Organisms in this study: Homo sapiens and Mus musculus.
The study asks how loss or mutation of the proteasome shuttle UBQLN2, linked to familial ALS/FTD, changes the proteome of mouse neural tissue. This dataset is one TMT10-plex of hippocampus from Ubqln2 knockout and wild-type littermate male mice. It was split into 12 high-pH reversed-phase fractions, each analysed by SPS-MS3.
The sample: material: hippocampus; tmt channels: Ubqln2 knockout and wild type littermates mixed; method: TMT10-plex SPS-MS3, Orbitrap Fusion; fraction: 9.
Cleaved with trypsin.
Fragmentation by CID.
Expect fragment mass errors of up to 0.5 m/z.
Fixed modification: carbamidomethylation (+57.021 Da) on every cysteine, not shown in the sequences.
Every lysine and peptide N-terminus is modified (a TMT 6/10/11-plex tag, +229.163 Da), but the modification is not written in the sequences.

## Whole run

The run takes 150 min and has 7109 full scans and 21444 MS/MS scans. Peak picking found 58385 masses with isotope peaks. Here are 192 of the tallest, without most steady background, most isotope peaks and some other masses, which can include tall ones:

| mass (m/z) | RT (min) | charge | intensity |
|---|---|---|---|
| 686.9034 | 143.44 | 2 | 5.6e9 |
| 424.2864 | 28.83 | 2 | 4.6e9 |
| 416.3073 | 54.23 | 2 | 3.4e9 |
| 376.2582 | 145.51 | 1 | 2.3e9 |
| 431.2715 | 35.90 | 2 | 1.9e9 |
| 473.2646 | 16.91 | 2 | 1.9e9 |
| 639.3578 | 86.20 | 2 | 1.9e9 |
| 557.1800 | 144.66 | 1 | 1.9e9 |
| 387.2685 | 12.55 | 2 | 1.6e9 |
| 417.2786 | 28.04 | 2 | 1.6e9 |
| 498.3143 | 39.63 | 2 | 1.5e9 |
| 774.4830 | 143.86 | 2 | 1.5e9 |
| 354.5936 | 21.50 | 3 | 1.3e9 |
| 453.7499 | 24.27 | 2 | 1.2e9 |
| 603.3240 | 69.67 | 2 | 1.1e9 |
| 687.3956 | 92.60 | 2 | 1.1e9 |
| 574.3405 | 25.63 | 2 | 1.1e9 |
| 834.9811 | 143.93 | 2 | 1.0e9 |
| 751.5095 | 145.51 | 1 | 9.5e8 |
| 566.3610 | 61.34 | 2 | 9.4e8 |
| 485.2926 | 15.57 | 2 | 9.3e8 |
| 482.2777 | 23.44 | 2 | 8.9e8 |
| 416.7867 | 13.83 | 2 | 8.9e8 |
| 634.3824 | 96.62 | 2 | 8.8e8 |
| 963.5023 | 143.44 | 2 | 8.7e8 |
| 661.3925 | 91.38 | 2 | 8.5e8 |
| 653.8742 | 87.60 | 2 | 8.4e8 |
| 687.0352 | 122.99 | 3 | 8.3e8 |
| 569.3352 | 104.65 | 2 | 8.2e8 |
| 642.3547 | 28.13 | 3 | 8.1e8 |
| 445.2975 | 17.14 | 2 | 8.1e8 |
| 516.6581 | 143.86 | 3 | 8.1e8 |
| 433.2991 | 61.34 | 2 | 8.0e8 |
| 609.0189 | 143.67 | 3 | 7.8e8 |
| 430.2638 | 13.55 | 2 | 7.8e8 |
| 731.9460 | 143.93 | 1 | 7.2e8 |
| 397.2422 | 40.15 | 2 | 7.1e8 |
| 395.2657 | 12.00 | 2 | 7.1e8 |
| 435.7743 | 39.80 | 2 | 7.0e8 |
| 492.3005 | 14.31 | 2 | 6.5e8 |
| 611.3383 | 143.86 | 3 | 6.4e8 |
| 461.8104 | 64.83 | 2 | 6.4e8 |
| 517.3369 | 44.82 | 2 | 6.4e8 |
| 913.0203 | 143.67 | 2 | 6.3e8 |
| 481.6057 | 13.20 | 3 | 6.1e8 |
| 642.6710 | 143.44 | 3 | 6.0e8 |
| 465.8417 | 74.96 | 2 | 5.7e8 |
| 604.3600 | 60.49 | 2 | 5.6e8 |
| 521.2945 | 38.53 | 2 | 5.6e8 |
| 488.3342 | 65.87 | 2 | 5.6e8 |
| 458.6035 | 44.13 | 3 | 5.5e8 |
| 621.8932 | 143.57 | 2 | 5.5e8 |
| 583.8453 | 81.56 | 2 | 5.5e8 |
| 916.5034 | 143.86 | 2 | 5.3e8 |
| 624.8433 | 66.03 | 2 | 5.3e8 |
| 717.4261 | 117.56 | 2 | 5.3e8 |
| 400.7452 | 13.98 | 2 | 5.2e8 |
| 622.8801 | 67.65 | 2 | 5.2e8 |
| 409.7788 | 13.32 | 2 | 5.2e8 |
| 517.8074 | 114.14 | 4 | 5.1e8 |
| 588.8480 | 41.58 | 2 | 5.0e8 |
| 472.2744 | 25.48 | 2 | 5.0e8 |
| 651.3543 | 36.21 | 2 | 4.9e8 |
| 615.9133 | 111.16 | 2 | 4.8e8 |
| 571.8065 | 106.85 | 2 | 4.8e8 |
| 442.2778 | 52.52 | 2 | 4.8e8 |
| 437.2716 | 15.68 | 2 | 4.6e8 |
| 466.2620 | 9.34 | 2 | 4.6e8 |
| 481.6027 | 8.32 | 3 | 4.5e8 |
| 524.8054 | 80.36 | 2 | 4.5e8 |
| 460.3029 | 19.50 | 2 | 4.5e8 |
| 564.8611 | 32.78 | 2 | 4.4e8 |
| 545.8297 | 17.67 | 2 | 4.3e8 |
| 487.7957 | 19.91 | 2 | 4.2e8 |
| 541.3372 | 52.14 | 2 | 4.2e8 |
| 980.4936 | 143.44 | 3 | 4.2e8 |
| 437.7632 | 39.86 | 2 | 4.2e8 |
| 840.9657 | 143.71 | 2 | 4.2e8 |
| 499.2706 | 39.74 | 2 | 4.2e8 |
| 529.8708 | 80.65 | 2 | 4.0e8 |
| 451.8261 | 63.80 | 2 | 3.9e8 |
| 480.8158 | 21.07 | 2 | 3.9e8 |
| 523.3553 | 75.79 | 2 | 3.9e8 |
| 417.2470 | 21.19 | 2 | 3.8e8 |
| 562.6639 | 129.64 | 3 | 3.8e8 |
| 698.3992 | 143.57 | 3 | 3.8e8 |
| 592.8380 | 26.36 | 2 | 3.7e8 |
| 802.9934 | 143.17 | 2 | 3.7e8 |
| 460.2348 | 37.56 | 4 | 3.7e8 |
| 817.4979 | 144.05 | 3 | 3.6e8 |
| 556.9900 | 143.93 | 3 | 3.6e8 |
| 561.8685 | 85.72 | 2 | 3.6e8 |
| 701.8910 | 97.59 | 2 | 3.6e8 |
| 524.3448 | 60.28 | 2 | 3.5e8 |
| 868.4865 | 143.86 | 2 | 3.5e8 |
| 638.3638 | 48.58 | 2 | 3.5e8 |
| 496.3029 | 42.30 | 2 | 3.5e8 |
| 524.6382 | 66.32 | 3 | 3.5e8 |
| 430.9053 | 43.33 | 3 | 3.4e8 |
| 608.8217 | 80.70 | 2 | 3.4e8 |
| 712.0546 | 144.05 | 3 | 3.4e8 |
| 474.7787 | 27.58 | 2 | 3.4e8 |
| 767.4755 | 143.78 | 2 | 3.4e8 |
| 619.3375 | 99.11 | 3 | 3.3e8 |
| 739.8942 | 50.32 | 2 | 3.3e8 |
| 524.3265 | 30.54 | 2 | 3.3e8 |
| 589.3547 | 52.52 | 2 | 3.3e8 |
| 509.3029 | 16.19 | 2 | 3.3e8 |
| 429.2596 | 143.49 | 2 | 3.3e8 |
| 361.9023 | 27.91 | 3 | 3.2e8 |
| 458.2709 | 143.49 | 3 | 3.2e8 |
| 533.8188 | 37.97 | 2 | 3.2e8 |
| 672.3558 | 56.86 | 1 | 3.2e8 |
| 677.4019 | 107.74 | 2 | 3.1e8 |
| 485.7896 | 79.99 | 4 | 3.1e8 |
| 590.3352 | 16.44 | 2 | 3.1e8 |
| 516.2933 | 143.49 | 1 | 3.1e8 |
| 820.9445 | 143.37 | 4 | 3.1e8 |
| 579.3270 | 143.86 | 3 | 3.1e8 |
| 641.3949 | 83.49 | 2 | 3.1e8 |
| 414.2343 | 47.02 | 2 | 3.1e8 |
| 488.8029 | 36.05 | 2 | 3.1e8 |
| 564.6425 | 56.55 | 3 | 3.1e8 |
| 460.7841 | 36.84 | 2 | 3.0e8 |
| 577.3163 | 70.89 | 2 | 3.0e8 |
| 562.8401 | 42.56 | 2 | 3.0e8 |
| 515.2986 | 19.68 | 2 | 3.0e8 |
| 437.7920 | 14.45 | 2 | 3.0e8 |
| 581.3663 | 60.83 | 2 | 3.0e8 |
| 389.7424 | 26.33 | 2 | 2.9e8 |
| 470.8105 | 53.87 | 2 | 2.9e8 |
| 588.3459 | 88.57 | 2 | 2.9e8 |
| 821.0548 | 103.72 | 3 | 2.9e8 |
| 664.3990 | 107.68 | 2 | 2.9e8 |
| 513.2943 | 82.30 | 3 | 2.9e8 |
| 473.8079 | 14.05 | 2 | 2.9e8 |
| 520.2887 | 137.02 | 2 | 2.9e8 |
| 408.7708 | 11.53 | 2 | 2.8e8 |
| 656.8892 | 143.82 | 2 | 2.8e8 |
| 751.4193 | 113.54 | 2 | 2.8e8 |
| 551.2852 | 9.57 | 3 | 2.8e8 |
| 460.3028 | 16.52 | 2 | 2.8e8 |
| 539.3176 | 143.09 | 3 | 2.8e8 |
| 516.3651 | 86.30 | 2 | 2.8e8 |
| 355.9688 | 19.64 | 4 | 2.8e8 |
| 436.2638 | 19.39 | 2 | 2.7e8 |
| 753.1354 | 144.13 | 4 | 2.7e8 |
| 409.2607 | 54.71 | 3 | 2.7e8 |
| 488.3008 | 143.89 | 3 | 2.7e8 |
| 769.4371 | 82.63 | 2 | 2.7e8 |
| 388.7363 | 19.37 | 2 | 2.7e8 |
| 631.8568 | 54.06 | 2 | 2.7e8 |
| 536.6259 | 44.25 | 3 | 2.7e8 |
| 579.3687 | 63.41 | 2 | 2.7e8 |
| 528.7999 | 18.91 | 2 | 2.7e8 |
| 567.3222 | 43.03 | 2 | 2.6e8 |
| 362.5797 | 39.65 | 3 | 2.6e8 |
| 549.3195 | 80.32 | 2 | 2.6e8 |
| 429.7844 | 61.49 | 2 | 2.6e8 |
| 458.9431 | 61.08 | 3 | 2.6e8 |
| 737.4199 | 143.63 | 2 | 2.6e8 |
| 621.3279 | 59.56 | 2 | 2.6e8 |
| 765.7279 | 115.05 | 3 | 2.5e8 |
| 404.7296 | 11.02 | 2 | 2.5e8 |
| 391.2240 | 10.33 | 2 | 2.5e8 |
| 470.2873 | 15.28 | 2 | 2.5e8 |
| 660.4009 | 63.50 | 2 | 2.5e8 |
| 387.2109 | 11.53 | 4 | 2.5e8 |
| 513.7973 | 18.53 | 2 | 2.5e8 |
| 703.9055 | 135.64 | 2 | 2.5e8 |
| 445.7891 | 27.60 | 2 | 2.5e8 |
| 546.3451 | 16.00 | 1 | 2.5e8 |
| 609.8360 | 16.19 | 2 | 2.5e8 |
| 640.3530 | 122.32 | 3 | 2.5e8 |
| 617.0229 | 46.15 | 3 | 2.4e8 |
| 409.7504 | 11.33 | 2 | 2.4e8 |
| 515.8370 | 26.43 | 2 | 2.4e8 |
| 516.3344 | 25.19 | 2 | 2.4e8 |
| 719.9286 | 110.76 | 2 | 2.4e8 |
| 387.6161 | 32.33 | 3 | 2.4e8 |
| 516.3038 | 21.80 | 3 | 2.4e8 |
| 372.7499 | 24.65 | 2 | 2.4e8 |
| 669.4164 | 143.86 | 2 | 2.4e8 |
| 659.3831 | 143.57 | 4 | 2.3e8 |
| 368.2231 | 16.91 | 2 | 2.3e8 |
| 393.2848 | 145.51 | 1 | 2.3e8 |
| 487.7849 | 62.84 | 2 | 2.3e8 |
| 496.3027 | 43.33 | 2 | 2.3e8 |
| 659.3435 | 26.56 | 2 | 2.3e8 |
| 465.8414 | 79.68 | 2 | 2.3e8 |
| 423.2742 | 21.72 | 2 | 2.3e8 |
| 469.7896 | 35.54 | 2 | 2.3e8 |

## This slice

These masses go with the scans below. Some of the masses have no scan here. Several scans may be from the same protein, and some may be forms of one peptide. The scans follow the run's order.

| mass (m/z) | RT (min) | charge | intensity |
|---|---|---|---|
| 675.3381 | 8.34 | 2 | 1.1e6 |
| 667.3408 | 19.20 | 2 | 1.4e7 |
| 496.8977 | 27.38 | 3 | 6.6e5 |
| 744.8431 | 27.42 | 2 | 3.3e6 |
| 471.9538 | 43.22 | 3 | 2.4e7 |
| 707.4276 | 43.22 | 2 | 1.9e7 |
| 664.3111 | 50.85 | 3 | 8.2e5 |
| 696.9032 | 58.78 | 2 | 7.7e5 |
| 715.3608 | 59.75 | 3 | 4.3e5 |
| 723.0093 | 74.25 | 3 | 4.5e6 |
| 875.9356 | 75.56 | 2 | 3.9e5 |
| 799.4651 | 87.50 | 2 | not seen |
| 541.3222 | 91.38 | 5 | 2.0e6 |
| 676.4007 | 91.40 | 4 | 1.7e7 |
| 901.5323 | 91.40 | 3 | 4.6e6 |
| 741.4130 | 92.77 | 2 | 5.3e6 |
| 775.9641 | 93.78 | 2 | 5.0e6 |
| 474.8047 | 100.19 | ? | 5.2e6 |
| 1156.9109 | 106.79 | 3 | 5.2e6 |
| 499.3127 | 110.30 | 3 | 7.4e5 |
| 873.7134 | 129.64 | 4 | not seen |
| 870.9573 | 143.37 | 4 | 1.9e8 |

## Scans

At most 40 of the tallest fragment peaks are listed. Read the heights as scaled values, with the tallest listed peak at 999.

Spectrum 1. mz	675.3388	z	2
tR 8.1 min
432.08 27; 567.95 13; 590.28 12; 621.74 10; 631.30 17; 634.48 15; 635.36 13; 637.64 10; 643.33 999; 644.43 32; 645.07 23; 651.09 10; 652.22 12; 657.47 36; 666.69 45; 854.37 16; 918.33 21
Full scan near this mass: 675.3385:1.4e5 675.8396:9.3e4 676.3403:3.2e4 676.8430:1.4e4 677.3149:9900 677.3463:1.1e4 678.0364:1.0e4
Labelled peaks: {"432.08": "y3 +QER", "918.33": "b6"}
Proposed peptide: NM(+15.99)VQAEQER - fairly high

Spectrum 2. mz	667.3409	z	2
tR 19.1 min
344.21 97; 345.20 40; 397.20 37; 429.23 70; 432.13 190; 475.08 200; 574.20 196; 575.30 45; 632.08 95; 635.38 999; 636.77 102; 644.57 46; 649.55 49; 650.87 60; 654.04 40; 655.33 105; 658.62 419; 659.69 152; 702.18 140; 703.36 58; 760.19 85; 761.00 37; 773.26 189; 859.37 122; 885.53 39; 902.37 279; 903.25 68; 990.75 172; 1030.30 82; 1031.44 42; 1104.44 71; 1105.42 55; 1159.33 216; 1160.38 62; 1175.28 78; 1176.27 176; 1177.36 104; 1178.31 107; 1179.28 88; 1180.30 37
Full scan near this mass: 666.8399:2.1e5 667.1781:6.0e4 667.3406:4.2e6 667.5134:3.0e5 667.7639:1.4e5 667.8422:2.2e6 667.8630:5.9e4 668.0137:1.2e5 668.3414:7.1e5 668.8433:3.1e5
Labelled peaks: {"432.13": "y3 +QER", "632.08": "y5 +AE", "760.19": "y6 +Q", "859.37": "y7 +V", "344.21": "b1 +N", "475.08": "b2 +M", "574.20": "b3 +V", "702.18": "b4 +Q", "773.26": "b5 +A", "902.37": "b6 +E", "1030.30": "b7 +Q", "1159.33": "b8 +E", "658.62": "p-H2O 2+", "575.30": "b3 isotope", "703.36": "b4 isotope", "761.00": "y6 isotope", "903.25": "b6 isotope", "1031.44": "b7 isotope", "1160.38": "b8 isotope"}
Proposed peptide: NMVQAEQER - high

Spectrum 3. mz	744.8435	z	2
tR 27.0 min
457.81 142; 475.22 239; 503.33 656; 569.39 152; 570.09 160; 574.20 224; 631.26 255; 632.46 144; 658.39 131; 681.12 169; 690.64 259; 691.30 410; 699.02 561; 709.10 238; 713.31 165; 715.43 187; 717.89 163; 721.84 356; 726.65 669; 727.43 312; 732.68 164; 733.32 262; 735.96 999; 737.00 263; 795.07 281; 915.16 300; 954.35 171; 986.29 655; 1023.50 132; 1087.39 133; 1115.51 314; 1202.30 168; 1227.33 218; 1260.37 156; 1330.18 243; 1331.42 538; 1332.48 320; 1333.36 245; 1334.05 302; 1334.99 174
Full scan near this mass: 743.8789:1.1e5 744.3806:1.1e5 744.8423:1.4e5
Labelled peaks: {"915.16": "y7", "986.29": "y8 +A", "1115.51": "y9 +E", "1202.30": "y10 +S", "503.33": "b3 +GSE", "574.20": "b4 +A", "631.26": "b5 +G", "954.35": "b7 +YC", "1227.33": "b9 +CL", "475.22": "a3", "735.96": "p-H2O 2+"}
Proposed peptide: GSEAGYCCLSR - high

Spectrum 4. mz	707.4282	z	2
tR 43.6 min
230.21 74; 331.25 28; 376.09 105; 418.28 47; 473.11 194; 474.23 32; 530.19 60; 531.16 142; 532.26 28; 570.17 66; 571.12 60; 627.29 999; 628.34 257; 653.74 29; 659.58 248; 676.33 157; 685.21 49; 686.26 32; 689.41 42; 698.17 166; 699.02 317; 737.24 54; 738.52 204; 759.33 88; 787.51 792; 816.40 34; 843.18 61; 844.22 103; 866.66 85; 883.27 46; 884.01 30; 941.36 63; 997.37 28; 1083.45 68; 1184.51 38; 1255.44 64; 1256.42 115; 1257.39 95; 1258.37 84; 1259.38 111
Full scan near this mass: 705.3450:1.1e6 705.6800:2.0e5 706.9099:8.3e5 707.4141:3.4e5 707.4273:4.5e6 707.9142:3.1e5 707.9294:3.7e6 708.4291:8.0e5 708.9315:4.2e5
Labelled peaks: {"376.09": "y1 +K", "473.11": "y2 +P", "530.19": "y3 +G", "627.29": "y4 +P", "883.27": "y6 +QQ", "1083.45": "y8 +SL", "331.25": "b1 +T", "418.28": "b2 +S", "531.16": "b3 +L", "941.36": "b7", "737.24": "y5-H2O", "759.33": "a5", "698.17": "p-H2O 2+", "474.23": "y2 isotope", "532.26": "b3 isotope", "628.34": "y4 isotope"}
Proposed peptide: TSLQQPGPK - high

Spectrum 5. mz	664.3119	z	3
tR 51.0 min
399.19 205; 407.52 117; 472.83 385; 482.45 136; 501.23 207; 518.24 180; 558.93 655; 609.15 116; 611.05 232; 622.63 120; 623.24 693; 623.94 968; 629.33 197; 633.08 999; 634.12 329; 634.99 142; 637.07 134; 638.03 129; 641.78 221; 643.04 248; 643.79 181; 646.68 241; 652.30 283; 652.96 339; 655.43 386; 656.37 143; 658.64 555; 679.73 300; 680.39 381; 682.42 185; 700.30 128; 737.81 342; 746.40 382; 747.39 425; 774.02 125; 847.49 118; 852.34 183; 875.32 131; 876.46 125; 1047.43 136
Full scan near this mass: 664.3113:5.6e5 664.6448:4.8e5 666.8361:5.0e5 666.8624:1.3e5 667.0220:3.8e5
Labelled peaks: {"518.24": "y4", "633.08": "y5 +D", "746.40": "y6 +I", "875.32": "y7 +E", "1047.43": "y9 +GN(+0.98)", "655.43": "y11 2+ +DM(+15.99)", "747.39": "y13 2+ +AL", "682.42": "b4", "472.83": "b6 2+ +DM(+15.99)", "558.93": "b8 2+ +GN(+0.98)", "623.24": "b9 2+ +E", "679.73": "b10 2+ +I", "737.81": "b11 2+ +D", "852.34": "b13 2+ +TQ", "399.19": "y3-H2O or b5 2+", "501.23": "b7 2+ or y4-NH3", "658.64": "p-H2O 3+", "634.12": "y5 isotope"}
Proposed peptide: HMALDM(+15.99)GN(+0.98)EIDTQNR - fairly high

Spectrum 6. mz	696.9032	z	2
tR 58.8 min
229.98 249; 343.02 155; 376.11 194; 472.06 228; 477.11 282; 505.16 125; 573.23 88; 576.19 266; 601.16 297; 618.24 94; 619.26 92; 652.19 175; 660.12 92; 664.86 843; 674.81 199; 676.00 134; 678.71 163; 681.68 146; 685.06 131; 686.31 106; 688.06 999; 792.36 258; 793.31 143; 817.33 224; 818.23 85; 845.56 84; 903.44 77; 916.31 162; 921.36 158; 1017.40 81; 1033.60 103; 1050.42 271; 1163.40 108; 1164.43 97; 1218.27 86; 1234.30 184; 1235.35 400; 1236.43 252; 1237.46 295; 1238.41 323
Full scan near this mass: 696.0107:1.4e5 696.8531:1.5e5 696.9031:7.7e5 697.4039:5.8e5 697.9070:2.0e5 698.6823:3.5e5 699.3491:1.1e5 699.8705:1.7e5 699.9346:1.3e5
Labelled peaks: {"376.11": "y1 +K", "477.11": "y2 +T", "576.19": "y3 +V", "792.36": "y5 +SE", "921.36": "y6 +E", "1050.42": "y7 +E", "343.02": "b1 +L", "472.06": "b2 +E", "601.16": "b3 +E", "817.33": "b5 +SE", "916.31": "b6 +V", "1017.40": "b7 +T", "903.44": "y6-H2O", "573.23": "a3", "688.06": "p-H2O 2+", "793.31": "y5 isotope", "818.23": "b5 isotope"}
Proposed peptide: LEESEVTK - high

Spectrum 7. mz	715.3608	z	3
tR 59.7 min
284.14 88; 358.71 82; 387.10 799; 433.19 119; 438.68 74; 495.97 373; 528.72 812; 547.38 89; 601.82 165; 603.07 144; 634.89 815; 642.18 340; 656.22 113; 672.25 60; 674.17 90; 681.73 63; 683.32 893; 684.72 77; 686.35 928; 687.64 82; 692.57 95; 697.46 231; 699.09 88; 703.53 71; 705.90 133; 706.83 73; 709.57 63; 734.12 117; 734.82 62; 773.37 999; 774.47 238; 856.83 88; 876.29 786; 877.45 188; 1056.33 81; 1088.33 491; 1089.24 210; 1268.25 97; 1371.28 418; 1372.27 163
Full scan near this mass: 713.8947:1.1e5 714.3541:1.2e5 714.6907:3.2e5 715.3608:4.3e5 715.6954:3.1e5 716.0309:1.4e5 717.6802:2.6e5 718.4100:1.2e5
Labelled peaks: {"433.19": "y2 +GK", "547.38": "y3 +N", "773.37": "y5 +PE", "387.10": "y5 2+", "1056.33": "y8 +PGE", "528.72": "y8 2+", "1268.25": "y10 +PD", "634.89": "y10 2+", "358.71": "b5 2+", "876.29": "b6 +C", "438.68": "b6 2+", "1088.33": "b8 +PD", "1371.28": "b11 +PGE", "686.35": "b11 2+", "734.82": "b12 2+ +P", "856.83": "b14 2+ +EN", "705.90": "y11-H2O 2+", "699.09": "b5-NH3", "709.57": "p-H2O 3+", "774.47": "y5 isotope", "877.45": "b6 isotope", "1089.24": "b8 isotope", "1372.27": "b11 isotope"}
Proposed peptide: TASNLCPDPGEPENGK - fairly high

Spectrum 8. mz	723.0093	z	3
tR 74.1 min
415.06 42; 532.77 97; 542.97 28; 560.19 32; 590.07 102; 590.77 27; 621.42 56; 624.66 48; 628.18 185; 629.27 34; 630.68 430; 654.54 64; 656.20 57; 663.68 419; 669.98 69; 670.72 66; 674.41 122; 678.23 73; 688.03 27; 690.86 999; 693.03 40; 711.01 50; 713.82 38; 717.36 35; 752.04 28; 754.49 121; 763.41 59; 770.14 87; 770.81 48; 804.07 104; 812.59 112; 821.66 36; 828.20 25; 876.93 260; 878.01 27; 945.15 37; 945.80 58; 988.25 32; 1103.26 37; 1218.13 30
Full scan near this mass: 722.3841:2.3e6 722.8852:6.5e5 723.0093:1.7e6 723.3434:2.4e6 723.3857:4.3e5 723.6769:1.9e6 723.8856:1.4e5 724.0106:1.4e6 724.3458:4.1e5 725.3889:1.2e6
Labelled peaks: {"415.06": "y3 +HVC", "828.20": "y7", "988.25": "y8 +C", "1103.26": "y9 +D", "678.23": "y11 2+ +HD", "770.14": "y13 2+ +PS", "628.18": "b4", "532.77": "b8 2+", "763.41": "b12 2+", "876.93": "b14 2+ +VQ", "630.68": "b15 3+ +H", "663.68": "b16 3+ +V", "754.49": "b12-H2O 2+", "804.07": "b13-H2O 2+", "590.07": "y15 3+ or b9 2+", "812.59": "b6 or b13 2+", "629.27": "b4 isotope"}
Proposed peptide: LGVEPSHDDCVSVQHVC - high

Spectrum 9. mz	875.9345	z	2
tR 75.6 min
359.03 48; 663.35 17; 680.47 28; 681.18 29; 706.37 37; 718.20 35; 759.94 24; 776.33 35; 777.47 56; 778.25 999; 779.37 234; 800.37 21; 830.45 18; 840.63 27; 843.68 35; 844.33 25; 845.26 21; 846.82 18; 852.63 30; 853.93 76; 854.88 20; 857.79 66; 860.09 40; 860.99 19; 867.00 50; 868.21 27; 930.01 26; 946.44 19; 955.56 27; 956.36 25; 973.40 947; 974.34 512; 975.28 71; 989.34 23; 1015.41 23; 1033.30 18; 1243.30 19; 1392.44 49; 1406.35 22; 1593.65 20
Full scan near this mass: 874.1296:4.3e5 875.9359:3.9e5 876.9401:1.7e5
Labelled peaks: {"718.20": "y6", "973.40": "y9 +PGT", "1392.44": "y13", "359.03": "b1 +E", "778.25": "b5", "1033.30": "b8 +PGT", "1243.30": "b10 +PL", "1406.35": "b11 +Y", "955.56": "y9-H2O", "1015.41": "b8-H2O", "867.00": "p-H2O 2+", "779.37": "b5 isotope", "974.34": "y9 isotope"}
Proposed peptide: ESCGDPGTPLYGIR - fairly high

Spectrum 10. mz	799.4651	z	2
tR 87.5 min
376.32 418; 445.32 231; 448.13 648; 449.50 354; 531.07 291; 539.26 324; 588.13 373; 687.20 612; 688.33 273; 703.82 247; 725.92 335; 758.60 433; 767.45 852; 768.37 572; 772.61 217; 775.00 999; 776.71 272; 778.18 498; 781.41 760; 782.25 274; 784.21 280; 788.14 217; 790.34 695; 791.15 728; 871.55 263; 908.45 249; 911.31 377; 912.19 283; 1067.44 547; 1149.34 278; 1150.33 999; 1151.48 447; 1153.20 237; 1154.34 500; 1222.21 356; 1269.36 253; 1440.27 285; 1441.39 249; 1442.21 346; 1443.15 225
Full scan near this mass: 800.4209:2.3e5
Labelled peaks: {"376.32": "y1 +K", "539.26": "y2 +Y", "911.31": "y6", "1067.44": "y8 +GV", "531.07": "b3 +TTV", "588.13": "b4 +G", "687.20": "b5 +V", "1149.34": "y9-NH3", "784.21": "b6-H2O", "790.34": "p-H2O 2+", "791.15": "p-NH3 2+", "688.33": "b5 isotope", "912.19": "y6 isotope"}
Proposed peptide: TTVGVDGSLYK - high

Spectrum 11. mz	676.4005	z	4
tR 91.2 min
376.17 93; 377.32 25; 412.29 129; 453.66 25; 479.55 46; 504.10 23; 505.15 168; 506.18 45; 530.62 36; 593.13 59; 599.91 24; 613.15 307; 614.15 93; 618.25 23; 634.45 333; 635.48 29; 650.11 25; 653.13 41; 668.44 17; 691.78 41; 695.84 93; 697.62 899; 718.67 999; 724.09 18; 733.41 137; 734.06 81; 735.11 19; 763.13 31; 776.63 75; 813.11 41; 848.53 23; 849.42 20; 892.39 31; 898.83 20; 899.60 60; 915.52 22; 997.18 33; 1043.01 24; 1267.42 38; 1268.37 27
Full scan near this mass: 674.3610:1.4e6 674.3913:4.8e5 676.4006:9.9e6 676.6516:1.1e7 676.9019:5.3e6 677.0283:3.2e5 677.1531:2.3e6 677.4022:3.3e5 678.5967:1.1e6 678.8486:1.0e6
Labelled peaks: {"376.17": "y1 +K", "505.15": "y2 +E", "618.25": "y3 +L", "1267.42": "y10", "634.45": "y10 2+", "813.11": "y11 2+ +K", "848.53": "y12 2+ +A", "898.83": "y13 2+ +T", "997.18": "y15 2+ +PV", "697.62": "y16 3+ +P", "613.15": "b4", "718.67": "b10 2+", "1043.01": "b17 2+", "734.06": "y17-H2O 3+", "377.32": "y1 isotope", "506.18": "y2 isotope", "614.15": "b4 isotope", "1268.37": "y10 isotope"}
Proposed peptide: SPAQPPVTAKPPAQQAGLEK - high

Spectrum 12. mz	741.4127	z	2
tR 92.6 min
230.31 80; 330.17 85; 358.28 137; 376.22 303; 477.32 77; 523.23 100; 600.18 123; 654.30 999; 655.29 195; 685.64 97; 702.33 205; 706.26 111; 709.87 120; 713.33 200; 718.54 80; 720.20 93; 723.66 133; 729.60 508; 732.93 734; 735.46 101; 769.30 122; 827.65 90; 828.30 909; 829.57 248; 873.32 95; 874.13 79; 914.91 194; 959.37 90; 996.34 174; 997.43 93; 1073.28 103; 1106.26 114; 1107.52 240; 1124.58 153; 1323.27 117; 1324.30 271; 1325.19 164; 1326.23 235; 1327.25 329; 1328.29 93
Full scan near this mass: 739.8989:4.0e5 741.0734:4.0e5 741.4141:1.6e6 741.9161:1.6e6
Labelled peaks: {"376.22": "y1 +K", "523.23": "y2 +F", "654.30": "y3 +M", "769.30": "y4 +D", "996.34": "y6 +NL", "1124.58": "y7 +Q", "358.28": "b1 +Q", "600.18": "b3 +QN", "713.33": "b4 +L", "828.30": "b5 +D", "959.37": "b6 +M", "1107.52": "y7-NH3", "330.17": "a1", "655.29": "y3 isotope", "997.43": "y6 isotope"}
Proposed peptide: QQNLDMFK - high

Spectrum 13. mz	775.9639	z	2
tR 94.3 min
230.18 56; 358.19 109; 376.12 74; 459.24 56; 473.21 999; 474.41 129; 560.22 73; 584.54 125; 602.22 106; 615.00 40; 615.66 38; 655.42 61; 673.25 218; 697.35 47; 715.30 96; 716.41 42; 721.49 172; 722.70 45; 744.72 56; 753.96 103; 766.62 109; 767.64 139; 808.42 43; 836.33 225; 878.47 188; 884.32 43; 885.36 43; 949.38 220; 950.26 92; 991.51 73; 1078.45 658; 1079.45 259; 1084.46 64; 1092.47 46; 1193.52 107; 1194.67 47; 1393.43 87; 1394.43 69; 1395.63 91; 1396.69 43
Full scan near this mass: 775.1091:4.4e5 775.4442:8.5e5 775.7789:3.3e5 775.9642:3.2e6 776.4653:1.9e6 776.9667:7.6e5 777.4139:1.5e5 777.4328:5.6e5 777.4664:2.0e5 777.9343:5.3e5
Labelled peaks: {"376.12": "y1 +K", "473.21": "y2 +P", "602.22": "y3 +E", "715.30": "y4 +L", "878.47": "y5 +Y", "991.51": "y6 +L", "1092.47": "y7 +T", "1193.52": "y8 +T", "459.24": "b2 +QT", "560.22": "b3 +T", "673.25": "b4 +L", "836.33": "b5 +Y", "949.38": "b6 +L", "1078.45": "b7 +E", "697.35": "y4-H2O", "808.42": "a5", "358.19": "b1 or y4 2+", "766.62": "p-H2O 2+", "767.64": "p-NH3 2+", "474.41": "y2 isotope", "716.41": "y4 isotope", "950.26": "b6 isotope", "1079.45": "b7 isotope", "1194.67": "y8 isotope"}
Proposed peptide: QTTLYLEPK - high

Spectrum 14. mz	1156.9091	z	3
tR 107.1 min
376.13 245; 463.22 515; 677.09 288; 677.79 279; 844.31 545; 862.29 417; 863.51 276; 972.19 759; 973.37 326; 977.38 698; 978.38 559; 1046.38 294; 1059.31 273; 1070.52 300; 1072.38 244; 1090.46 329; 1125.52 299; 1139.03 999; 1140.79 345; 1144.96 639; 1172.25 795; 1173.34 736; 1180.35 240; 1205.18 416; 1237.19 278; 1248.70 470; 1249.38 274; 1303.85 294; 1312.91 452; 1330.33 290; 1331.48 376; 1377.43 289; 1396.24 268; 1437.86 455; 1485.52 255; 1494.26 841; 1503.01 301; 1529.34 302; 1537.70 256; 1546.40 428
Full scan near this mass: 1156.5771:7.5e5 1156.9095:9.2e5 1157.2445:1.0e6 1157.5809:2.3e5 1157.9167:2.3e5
Labelled peaks: {"376.13": "y1 +K", "463.22": "y2 +S", "677.09": "y4 +TL", "862.29": "y6 +GQ", "977.38": "y7 +D", "1090.46": "y8 +I", "1377.43": "y11 +SSL", "1205.18": "y21 2+", "1248.70": "y22 2+ +S", "1312.91": "y24 2+ +GA", "844.31": "b5", "972.19": "b7 +GA", "1059.31": "b8 +S", "1172.25": "b9 +L", "1330.33": "b11 +GT", "1046.38": "b18 2+", "1396.24": "b25 2+", "1503.01": "b27 2+ +TL", "1546.40": "b28 2+ +S", "1072.38": "y8-H2O", "1180.35": "b21-H2O 2+", "1237.19": "b22-H2O 2+", "1437.86": "b26-H2O 2+", "1494.26": "b27-H2O 2+", "1537.70": "b28-H2O 2+", "1303.85": "b23 2+ or y24-H2O 2+", "973.37": "b7 isotope", "1173.34": "b9 isotope"}
Proposed peptide: DDQQQGASLGTSQDNSQTSSLIDGQTLSK selected as M+1 - fairly high

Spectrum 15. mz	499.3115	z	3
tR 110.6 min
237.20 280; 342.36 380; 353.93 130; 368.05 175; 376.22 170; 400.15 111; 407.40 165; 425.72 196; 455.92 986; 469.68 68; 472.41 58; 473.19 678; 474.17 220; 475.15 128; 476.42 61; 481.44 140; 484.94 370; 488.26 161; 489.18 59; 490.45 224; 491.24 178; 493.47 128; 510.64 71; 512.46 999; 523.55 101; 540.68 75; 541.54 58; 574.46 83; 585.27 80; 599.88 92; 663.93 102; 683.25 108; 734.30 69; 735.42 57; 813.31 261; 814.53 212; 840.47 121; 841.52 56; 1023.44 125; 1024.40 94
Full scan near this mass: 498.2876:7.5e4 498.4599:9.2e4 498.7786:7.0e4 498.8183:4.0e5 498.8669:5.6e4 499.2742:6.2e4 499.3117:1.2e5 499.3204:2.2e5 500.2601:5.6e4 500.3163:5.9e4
Labelled peaks: {"376.22": "y1 +K", "473.19": "y2 +P", "237.20": "y2 2+", "683.25": "y4 +PL", "342.36": "y4 2+", "400.15": "y5 2+ +D", "585.27": "b3 +QVQ", "813.31": "b5 +LD", "407.40": "b5 2+", "1023.44": "b7 +PL", "512.46": "b7 2+", "455.92": "b6 2+ or y6 2+", "493.47": "p-H2O 3+", "474.17": "y2 isotope", "1024.40": "b7 isotope"}
Proposed peptide: QVQLDPLPK - fairly high

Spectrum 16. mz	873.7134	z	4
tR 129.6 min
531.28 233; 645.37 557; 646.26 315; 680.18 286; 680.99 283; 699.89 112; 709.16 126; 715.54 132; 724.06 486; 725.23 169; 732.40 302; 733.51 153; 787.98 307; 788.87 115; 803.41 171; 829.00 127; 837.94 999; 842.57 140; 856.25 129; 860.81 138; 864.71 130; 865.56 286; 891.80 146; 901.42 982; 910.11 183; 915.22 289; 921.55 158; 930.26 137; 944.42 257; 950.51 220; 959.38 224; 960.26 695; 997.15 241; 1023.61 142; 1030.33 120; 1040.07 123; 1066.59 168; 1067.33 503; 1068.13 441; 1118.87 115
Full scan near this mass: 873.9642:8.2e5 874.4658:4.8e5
Labelled peaks: {"645.37": "y4", "732.40": "y5 +S", "803.41": "y6 +A", "724.06": "y13 2+", "787.98": "y14 2+ +Q", "837.94": "y15 2+ +V", "531.28": "b3 +LST", "910.11": "b15 2+", "959.38": "b16 2+ +V", "1023.61": "b17 2+ +Q", "1067.33": "b18 2+ +S", "1066.59": "b8-H2O", "950.51": "b16-H2O 2+", "733.51": "y5 isotope"}
Proposed peptide: LSTPLQTNCTASESVVQSPSVATTASPATK - fairly high

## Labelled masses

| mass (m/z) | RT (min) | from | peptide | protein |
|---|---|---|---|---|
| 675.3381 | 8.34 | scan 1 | NM(+15.99)VQAEQER | Htt |
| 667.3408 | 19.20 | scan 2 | NMVQAEQER | Htt |
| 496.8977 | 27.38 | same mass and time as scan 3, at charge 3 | GSEAGYCCLSR | Acsbg1 |
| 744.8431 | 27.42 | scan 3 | GSEAGYCCLSR | Acsbg1 |
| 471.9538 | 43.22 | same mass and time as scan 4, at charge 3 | TSLQQPGPK | Pclo |
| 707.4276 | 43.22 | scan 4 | TSLQQPGPK | Pclo |
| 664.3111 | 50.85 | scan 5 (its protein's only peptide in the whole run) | HMALDM(+15.99)GN(+0.98)EIDTQNR | Snap25 (rests on one peptide) |
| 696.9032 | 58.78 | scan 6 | LEESEVTK | Pclo |
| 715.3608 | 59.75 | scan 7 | TASNLCPDPGEPENGK | Csmd3 |
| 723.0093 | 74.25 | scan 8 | LGVEPSHDDCVSVQHVC | Hk1 |
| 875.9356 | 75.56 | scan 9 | ESCGDPGTPLYGIR | Csmd3 |
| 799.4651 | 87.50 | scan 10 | TTVGVDGSLYK | Hk1 |
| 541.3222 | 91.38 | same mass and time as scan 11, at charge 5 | SPAQPPVTAKPPAQQAGLEK | Pclo |
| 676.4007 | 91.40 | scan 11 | SPAQPPVTAKPPAQQAGLEK | Pclo |
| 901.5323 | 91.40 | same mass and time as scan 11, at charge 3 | SPAQPPVTAKPPAQQAGLEK | Pclo |
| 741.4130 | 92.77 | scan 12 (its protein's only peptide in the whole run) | QQNLDMFK | Clvs2 (rests on one peptide) |
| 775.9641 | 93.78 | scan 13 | QTTLYLEPK | Pclo |
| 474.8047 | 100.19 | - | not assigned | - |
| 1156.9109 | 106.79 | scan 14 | DDQQQGASLGTSQDNSQTSSLIDGQTLSK selected as M+1 | Acsbg1 |
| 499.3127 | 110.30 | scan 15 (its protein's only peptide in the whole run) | QVQLDPLPK | Smarcal1 (rests on one peptide) |
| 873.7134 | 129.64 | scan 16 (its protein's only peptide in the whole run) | LSTPLQTNCTASESVVQSPSVATTASPATK | Aimp1 (rests on one peptide) |
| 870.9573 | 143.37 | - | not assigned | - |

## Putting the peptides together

- Scans 3 and 14: 2 peptides of Long-chain-fatty-acid--CoA ligase ACSBG1 (Acsbg1, Q99PU5). These scans cover residues 4-14 and 23-51 of its 721 residues.
- Scans 4, 6, 11 and 13: 4 peptides of Protein piccolo (Pclo, Q9QYX7). These scans cover residues 299-327, 1130-1137 and 3893-3901 of its 5068 residues.
- Scans 7 and 9: 2 peptides of CUB and sushi domain-containing protein 3 (Csmd3, Q80T79). These scans cover residues 481-496 and 662-675 of its 3707 residues.
- Scans 8 and 10: 2 peptides of Hexokinase-1 (Hk1, P17710). These scans cover residues 415-431 and 464-474 of its 974 residues.